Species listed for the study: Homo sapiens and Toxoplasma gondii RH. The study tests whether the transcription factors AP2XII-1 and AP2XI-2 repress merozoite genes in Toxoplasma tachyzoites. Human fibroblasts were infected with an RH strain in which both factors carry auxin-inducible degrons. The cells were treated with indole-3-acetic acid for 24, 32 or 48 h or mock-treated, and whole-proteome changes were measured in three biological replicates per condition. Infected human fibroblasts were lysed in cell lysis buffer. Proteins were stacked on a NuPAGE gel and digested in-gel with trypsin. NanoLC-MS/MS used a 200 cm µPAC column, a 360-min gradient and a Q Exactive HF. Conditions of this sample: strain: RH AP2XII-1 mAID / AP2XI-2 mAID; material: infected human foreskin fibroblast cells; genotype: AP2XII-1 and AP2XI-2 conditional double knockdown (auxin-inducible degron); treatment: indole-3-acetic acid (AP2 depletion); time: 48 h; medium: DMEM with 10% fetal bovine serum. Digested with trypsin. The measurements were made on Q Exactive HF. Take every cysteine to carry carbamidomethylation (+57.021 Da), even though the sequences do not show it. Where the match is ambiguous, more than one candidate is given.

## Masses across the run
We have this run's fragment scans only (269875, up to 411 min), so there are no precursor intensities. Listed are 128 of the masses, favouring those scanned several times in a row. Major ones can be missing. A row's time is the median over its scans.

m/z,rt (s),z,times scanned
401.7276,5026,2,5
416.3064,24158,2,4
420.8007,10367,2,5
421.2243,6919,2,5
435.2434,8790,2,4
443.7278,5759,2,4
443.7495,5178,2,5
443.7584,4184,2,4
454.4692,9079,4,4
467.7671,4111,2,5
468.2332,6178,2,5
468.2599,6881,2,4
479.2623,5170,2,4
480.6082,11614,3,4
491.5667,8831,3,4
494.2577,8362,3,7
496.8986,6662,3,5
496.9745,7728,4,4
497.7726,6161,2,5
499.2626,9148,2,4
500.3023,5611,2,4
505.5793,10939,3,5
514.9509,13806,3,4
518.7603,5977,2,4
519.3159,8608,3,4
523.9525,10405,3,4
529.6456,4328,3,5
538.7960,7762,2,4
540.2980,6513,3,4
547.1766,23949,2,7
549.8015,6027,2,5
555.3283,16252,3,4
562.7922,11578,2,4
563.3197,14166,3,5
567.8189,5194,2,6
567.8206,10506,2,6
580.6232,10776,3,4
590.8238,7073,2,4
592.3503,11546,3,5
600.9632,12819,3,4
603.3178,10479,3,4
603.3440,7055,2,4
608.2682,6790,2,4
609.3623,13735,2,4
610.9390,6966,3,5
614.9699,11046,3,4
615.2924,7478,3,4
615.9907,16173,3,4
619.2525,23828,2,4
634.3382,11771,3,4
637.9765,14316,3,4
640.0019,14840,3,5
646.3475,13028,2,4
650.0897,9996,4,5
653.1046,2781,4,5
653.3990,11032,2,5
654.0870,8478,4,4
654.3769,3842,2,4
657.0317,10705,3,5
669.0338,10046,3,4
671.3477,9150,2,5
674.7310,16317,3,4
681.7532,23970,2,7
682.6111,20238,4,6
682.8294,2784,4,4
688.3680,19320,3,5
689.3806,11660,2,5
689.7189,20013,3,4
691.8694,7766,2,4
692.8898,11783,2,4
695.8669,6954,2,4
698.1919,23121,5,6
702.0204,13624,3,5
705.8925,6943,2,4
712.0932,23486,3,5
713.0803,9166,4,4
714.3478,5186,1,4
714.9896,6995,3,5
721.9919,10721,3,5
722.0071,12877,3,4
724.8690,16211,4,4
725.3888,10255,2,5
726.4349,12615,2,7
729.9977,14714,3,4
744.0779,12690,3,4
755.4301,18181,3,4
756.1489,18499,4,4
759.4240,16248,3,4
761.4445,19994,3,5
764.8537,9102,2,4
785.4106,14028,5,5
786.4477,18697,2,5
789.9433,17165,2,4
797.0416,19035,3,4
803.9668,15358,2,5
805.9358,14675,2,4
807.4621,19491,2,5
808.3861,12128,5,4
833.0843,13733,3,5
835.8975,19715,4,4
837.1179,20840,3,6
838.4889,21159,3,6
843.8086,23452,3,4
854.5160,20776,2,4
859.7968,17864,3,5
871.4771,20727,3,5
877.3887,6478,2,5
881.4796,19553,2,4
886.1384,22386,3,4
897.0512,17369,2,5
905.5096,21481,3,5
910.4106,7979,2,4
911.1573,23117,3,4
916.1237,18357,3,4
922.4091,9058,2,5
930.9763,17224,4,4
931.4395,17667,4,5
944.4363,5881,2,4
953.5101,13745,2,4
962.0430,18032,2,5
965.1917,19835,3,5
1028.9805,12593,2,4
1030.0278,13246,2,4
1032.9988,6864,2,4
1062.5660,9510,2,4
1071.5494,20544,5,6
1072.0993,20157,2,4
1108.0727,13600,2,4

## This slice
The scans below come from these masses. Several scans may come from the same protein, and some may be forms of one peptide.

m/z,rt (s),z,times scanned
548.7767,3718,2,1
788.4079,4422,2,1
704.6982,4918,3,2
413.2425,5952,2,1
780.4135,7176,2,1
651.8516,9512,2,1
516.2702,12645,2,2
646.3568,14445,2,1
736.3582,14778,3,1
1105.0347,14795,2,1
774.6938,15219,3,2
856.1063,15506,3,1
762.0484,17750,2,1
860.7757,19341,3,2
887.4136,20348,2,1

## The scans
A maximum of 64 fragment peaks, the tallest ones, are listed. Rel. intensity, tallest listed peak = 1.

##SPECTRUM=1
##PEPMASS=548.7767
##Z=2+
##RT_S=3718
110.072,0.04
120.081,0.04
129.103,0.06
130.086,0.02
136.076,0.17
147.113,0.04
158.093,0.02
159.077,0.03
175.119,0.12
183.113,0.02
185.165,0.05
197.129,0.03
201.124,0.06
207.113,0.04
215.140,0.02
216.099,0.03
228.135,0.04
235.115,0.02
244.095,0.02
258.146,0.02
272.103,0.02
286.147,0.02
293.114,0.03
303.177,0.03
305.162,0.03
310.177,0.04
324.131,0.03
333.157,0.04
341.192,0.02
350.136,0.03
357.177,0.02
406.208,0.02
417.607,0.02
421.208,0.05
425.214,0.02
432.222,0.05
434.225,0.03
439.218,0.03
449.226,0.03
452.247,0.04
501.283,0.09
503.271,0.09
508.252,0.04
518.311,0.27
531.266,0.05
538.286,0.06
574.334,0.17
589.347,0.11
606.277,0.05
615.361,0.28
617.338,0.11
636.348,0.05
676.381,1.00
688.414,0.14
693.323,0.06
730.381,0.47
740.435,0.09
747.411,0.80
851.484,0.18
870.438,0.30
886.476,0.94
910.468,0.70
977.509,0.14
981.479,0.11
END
Top candidate: GEYASAPVFR
Confidence: confident
Peaks accounted for: 120.081 [imm F], 136.076 [imm Y], 158.093 [y1-NH3], 159.077 [a2], 175.119 [y1], 197.129 [internal PV], 293.114 [internal EY], 305.162 [y2-NH3], 350.136 [b3], 501.283 [y4-NH3], 518.311 [y4], 589.347 [y5], 676.381 [y6], 747.411 [y7]

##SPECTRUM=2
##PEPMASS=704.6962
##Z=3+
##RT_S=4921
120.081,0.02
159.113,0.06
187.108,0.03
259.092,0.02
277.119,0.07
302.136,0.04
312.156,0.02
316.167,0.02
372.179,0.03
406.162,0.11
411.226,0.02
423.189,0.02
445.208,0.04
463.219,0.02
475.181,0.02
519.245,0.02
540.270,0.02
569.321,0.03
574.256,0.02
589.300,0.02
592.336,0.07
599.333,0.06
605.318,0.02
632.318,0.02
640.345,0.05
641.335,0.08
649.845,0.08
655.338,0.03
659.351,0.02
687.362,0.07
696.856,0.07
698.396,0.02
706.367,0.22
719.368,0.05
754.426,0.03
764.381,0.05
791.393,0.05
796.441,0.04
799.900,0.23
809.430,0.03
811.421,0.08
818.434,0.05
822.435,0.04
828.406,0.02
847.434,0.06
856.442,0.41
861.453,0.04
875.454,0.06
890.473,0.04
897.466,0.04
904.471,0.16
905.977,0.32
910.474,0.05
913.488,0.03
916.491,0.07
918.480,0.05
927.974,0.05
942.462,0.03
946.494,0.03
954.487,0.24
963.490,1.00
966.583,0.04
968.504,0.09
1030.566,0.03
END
Top candidate: SVDVLANDDNRRPLIEQSA
Confidence: confident
Peaks accounted for: 159.113 [a2], 187.108 [b2], 302.136 [b3], 592.336 [y10++], 641.335 [y11-NH3++], 649.845 [y11++], 764.381 [y13++], 791.393 [y14-NH3++], 799.900 [y14++], 847.434 [y15-H2O++], 856.442 [y15++], 897.466 [y16-NH3++], 904.471 [b16++], 905.977 [y16++], 954.487 [y17-H2O++], 963.490 [y17++], 968.504 [b17++]

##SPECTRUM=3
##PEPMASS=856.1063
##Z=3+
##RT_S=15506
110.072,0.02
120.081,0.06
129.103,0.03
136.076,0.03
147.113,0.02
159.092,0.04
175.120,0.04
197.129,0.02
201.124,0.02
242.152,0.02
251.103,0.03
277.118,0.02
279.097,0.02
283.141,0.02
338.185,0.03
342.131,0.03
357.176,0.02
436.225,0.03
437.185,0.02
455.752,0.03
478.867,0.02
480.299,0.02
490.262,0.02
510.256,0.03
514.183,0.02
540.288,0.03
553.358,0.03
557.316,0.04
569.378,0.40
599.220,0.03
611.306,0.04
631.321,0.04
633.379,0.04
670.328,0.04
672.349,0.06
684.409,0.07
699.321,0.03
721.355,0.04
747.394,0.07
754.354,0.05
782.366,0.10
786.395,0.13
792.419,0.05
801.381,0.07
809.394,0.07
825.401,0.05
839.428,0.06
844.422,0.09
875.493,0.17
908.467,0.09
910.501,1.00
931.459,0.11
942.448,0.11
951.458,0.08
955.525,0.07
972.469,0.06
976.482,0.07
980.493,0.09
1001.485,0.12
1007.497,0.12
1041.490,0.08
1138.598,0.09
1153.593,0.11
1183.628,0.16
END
Top candidate: none found

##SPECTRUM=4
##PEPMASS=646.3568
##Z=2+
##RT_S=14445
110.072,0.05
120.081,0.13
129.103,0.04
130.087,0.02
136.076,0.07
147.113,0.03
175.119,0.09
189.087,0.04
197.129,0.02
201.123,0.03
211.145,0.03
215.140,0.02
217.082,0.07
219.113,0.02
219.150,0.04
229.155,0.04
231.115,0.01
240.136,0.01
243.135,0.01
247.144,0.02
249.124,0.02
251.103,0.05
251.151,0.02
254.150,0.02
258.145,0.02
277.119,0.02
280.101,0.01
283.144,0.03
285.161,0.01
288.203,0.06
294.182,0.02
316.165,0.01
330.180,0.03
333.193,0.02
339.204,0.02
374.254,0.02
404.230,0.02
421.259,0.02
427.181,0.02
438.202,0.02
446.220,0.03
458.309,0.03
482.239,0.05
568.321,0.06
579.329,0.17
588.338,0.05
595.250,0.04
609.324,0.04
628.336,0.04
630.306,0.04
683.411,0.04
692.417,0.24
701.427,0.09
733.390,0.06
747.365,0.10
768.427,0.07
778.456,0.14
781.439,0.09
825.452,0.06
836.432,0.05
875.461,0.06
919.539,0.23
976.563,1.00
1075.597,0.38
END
Top candidate: SEVGGGLLGSLFR
Confidence: likely
Peaks accounted for: 120.081 [imm F], 175.119 [y1], 189.087 [a2], 201.123 [internal SL], 217.082 [b2], 240.136 [internal LGS-H2O], 258.145 [internal LGS], 579.329 [y5], 692.417 [y6], 919.539 [y9], 976.563 [y10]

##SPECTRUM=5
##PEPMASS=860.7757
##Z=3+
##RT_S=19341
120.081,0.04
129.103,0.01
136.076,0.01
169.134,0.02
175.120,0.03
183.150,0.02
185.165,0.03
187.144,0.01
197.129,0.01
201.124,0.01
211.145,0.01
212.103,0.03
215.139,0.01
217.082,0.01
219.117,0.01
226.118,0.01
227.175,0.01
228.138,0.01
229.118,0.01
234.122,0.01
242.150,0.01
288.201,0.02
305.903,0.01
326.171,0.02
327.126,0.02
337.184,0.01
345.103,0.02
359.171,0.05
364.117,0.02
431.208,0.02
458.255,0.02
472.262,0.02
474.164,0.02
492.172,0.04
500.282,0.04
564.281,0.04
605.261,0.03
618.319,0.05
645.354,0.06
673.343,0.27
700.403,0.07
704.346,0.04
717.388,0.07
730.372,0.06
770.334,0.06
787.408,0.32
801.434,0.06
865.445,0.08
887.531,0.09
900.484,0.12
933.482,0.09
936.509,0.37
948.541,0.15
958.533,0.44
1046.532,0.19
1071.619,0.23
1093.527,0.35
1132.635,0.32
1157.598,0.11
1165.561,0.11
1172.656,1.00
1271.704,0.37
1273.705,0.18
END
Top candidate: GASEM[Oxidation]VLLDDNFVTIVAAVEEGRK selected as M+1
Confidence: probable
Peaks accounted for: 120.081 [imm F], 129.103 [y1-H2O], 242.150 [internal VAA], 327.126 [b4-H2O], 345.103 [internal DDN], 364.117 [internal SEM[Oxidation]], 474.164 [b5-H2O], 492.172 [b5], 618.319 [y5], 717.388 [y6], 958.533 [y9], 1071.619 [y10], 1172.656 [y11]

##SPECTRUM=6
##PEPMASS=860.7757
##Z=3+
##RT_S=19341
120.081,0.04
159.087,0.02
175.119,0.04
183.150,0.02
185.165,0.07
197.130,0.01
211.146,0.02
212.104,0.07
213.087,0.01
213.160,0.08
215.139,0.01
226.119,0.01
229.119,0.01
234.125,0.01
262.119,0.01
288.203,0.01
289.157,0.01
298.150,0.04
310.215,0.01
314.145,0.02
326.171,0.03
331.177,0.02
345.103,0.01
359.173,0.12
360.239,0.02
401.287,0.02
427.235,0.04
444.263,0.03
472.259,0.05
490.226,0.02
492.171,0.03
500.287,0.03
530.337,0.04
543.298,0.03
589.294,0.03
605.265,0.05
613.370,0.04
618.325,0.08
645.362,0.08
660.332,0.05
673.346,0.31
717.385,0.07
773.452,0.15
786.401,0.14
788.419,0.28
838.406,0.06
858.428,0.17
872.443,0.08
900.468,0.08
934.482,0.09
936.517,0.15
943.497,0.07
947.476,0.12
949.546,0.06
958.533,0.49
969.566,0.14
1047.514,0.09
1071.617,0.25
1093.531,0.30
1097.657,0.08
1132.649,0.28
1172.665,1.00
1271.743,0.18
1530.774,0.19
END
Top candidate: GASEM[Oxidation]VLLDDNFVTIVAAVEEGRK selected as M+1
Confidence: probable
Peaks accounted for: 120.081 [imm F], 185.165 [internal VL-CO], 197.130 [internal TI-H2O], 213.160 [internal VL], 215.139 [internal TI], 229.119 [internal LD], 234.125 [internal NF-CO], 262.119 [internal NF], 345.103 [internal DDN], 360.239 [y3], 472.259 [y4-NH3], 492.171 [b5], 618.325 [y5], 717.385 [y6], 788.419 [y7], 958.533 [y9], 1071.617 [y10], 1172.665 [y11], 1271.743 [y12]

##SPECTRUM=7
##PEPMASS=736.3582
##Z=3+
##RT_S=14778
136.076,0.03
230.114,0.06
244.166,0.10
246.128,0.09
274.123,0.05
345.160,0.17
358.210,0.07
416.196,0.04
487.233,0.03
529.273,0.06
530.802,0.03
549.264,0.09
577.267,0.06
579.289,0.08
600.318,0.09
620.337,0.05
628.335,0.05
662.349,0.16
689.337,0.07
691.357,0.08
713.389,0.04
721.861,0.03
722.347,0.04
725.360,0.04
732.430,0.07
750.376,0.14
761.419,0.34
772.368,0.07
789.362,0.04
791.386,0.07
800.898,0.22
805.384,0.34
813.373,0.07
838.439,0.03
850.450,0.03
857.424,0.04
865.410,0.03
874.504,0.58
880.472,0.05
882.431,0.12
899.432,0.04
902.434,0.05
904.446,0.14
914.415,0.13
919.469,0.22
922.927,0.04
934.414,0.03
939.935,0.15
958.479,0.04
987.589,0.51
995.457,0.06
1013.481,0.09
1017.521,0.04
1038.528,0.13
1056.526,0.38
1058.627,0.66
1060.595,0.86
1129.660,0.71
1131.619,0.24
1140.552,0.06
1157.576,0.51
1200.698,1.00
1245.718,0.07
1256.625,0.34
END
Top candidate: VTQDYTGWVTHIDFWNPK
Confidence: confident
Peaks accounted for: 136.076 [imm Y], 244.166 [y2], 358.210 [y3], 579.289 [y9++], 691.357 [y5], 721.861 [y11++], 750.376 [y12++], 789.362 [y6-NH3], 800.898 [y13++], 882.431 [y14++], 902.434 [y7-NH3], 919.469 [y7], 939.935 [y15++], 995.457 [y16-NH3++], 1056.526 [y8], 1140.552 [y9-NH3], 1157.576 [y9]

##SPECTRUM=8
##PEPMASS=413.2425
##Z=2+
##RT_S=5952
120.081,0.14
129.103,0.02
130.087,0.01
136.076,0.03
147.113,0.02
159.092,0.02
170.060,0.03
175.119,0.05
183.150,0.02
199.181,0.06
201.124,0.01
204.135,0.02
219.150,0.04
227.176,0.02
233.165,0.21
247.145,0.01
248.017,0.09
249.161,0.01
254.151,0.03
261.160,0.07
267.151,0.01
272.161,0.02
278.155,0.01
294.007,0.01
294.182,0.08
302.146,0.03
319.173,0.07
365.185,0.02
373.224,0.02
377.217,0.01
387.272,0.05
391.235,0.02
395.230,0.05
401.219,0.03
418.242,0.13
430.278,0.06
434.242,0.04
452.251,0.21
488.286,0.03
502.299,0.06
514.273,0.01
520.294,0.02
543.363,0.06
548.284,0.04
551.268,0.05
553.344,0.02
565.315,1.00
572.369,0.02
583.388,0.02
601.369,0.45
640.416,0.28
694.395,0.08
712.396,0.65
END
Top candidate: unknown

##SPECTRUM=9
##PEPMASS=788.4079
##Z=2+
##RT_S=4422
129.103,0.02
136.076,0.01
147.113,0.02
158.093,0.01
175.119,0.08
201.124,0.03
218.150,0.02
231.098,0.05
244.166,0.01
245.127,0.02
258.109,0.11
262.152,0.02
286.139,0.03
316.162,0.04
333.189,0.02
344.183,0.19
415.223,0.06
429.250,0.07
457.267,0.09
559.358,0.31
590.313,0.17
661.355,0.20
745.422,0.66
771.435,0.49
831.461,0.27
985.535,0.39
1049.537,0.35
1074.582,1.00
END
Top candidate: AADIGVAM[Oxidation]GIAGTDVAK
Confidence: probable
Peaks accounted for: 129.103 [y1-H2O], 147.113 [y1], 201.124 [y2-NH3], 218.150 [y2], 258.109 [b3], 286.139 [internal DIG], 415.223 [y4-NH3], 590.313 [y6], 661.355 [y7], 831.461 [y9], 985.535 [y11-CH4SO], 1049.537 [y11]

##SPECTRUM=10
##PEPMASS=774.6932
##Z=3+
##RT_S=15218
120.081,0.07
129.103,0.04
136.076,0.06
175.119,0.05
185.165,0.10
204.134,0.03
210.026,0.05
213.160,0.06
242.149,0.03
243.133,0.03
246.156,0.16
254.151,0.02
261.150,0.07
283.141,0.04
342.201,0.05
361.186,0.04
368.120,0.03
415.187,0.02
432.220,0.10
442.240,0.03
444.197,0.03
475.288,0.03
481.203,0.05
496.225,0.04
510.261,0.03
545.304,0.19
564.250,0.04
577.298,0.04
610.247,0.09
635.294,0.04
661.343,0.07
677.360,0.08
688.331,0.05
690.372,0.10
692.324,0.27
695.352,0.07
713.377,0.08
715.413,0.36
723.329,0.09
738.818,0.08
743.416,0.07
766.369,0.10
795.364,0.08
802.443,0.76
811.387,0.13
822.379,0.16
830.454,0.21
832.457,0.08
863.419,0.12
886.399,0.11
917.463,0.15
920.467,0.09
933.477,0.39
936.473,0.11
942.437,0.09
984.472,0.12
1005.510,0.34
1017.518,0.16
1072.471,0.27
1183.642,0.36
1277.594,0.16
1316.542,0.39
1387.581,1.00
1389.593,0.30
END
Top candidate: no reliable match

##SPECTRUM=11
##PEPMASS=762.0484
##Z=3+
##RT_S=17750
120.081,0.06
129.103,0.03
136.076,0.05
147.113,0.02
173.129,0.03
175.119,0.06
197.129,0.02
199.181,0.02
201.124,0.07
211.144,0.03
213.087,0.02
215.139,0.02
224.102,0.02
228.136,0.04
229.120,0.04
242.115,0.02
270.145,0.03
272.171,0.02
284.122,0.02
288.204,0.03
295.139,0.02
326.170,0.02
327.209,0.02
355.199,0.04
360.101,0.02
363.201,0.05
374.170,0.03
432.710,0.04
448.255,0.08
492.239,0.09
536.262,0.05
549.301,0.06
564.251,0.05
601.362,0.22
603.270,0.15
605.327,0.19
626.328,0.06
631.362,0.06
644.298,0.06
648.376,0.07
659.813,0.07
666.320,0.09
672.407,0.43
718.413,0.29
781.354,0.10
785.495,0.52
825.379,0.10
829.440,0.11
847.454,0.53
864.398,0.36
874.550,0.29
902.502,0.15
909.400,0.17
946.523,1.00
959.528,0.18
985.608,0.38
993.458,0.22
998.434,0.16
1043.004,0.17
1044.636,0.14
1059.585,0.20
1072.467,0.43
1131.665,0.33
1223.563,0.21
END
Top candidate: no reliable match
Some peaks fit a peptide that may have been co-isolated: AHPM[Oxidation]PSQVEETLVEILETSR [z=3] - 175.119 [y1], 363.201 [y3], 492.239 [y4], 605.327 [y5], 718.413 [y6], 847.454 [y7], 864.398 [b8], 946.523 [y8]

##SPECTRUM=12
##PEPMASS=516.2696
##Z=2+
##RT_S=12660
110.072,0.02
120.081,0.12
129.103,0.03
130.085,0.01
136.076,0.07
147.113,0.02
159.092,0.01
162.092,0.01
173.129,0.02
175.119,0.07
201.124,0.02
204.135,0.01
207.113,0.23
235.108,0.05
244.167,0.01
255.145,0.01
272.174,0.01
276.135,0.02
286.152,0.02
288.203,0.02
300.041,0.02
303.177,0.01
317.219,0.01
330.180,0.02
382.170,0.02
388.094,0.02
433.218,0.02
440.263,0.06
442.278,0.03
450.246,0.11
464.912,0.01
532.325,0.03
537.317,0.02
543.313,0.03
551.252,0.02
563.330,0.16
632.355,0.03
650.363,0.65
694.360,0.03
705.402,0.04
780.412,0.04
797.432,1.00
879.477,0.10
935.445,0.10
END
Top candidate: SFFSIFQR
Confidence: confident
Peaks accounted for: 120.081 [imm F], 173.129 [internal SI-CO], 175.119 [y1], 201.124 [internal SI], 207.113 [a2], 235.108 [b2], 276.135 [internal FQ], 286.152 [y2-NH3], 303.177 [y2], 433.218 [y3-NH3], 450.246 [y3], 563.330 [y4], 632.355 [y5-H2O], 650.363 [y5], 780.412 [y6-NH3], 797.432 [y6]

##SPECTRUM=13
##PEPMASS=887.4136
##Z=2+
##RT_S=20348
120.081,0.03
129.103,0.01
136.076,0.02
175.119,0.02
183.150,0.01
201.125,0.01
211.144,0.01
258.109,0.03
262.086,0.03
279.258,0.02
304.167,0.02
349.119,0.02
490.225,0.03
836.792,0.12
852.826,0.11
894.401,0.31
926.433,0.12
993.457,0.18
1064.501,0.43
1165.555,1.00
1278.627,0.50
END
Top candidate: TCSFITAVWCEMLR
Confidence: confident
Peaks accounted for: 120.081 [imm F], 175.119 [y1], 262.086 [b2], 349.119 [b3], 894.401 [y6], 993.457 [y7], 1064.501 [y8], 1165.555 [y9], 1278.627 [y10]

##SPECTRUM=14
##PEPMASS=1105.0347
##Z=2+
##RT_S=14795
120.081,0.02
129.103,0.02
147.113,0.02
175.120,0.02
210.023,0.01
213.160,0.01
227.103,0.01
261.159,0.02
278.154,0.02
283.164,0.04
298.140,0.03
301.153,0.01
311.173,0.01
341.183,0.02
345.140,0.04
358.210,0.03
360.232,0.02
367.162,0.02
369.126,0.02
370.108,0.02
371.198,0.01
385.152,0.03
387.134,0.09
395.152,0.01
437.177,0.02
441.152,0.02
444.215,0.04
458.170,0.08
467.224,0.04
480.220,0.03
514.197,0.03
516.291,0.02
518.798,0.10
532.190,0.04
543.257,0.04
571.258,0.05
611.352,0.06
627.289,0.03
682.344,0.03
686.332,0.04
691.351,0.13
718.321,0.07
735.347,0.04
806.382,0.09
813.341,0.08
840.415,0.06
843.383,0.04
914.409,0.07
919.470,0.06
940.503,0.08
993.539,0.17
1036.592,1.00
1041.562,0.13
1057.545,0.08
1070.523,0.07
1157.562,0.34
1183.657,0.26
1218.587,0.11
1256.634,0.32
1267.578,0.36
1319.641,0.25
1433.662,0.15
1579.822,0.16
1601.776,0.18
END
Top candidate: VTQDYTGWVTHIDFWNPK selected as M+2
Confidence: probable
Peaks accounted for: 120.081 [imm F], 129.103 [y1-H2O], 147.113 [y1], 311.173 [b3-H2O], 341.183 [y3-NH3], 358.210 [y3], 444.215 [b4], 691.351 [y5], 806.382 [y6], 919.470 [y7], 1157.562 [y9], 1256.634 [y10]

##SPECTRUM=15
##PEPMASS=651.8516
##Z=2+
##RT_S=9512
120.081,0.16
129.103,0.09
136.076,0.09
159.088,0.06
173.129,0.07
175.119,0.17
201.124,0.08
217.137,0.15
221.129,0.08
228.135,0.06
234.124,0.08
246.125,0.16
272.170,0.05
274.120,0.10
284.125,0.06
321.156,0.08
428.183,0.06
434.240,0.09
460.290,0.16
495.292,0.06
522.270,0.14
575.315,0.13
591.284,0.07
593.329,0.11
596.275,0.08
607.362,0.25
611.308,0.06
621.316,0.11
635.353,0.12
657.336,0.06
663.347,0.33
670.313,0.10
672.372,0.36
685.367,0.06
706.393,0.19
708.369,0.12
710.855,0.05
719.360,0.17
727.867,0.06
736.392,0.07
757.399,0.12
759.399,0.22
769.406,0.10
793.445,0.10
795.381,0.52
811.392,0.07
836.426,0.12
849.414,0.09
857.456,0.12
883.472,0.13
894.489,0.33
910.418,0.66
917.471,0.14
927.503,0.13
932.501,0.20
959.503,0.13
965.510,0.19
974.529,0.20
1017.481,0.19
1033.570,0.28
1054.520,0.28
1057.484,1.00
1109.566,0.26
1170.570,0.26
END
Top candidate: no peptide assigned
Some peaks fit a peptide that may have been co-isolated: KVTSVVFHPSQDLVFSASPDATIR [z=4] - 175.119 [y1], 460.290 [y4], 575.315 [y5], 672.372 [y6], 759.399 [y7], 917.471 [y9]

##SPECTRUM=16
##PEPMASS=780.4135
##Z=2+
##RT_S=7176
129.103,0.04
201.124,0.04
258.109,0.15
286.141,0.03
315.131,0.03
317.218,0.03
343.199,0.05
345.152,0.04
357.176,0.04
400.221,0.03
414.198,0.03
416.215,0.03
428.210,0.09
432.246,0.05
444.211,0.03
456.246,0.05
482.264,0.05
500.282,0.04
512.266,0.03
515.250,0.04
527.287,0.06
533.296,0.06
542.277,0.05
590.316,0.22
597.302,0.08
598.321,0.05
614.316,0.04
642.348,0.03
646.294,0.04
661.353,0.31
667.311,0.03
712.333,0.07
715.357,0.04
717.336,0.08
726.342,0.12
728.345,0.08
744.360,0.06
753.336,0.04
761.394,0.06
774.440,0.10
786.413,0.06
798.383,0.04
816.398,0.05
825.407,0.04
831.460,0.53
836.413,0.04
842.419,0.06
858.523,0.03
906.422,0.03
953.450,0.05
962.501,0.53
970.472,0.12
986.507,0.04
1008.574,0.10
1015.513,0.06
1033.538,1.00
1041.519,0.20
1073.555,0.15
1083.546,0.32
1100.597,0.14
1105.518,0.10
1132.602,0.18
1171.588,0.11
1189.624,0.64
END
Relative to scan 9, this peptide measures about 15.99 Da lighter. The peaks in common include scan 9's b3, y6, y7 and y9. Moved by the same mass: scan 9's y11 to 1033.538.
Top candidate: AADIGVAMGIAGTDVAK
Confidence: confident
Peaks accounted for: 129.103 [y1-H2O], 201.124 [y2-NH3], 258.109 [b3], 286.141 [internal DIG], 317.218 [y3], 343.199 [internal IAGT], 357.176 [internal ADIG], 432.246 [y4], 527.287 [b6], 533.296 [y5], 590.316 [y6], 598.321 [b7], 661.353 [y7], 774.440 [y8], 831.460 [y9], 962.501 [y10], 1033.538 [y11], 1132.602 [y12], 1189.624 [y13]

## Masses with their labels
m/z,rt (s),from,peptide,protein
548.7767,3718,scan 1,GEYASAPVFR,Putative transmembrane protein (B6KRY9)
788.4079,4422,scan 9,AADIGVAM[Oxidation]GIAGTDVAK,ATP4
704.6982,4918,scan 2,SVDVLANDDNRRPLIEQSA,Putative transmembrane protein (B6KRY9)
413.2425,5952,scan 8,unassigned,-
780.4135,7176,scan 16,AADIGVAMGIAGTDVAK,ATP4
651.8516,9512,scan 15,unassigned,-
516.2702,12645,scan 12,SFFSIFQR,Putative transmembrane protein (B6KRY9)
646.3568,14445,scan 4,SEVGGGLLGSLFR (uncertain),"Putative transmembrane protein (B6KRY9), if the peptide is right"
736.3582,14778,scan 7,VTQDYTGWVTHIDFWNPK,ATP4
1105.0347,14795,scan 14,VTQDYTGWVTHIDFWNPK selected as M+2,ATP4
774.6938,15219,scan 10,unassigned,-
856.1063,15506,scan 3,unassigned,-
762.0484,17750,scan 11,unassigned,-
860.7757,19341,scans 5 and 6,GASEM[Oxidation]VLLDDNFVTIVAAVEEGRK selected as M+1,ATP4
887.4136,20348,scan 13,TCSFITAVWCEMLR,ATP4

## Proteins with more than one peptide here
- Scans 1, 2 and 12: 3 peptides of Putative transmembrane protein (BN1205_071500, B6KRY9, Toxoplasma gondii). These scans cover residues 987-994, 1205-1214 and 1228-1246 of its 1246 residues. Scan 4 may belong here too.
- Scans 5, 6, 7, 9, 13, 14 and 16: 4 peptides of P-type sodium-transporting ATPase4 (ATP4, B9QMJ0, Toxoplasma gondii). These scans cover residues 937-977, 1125-1142 and 1228-1241 of its 1338 residues.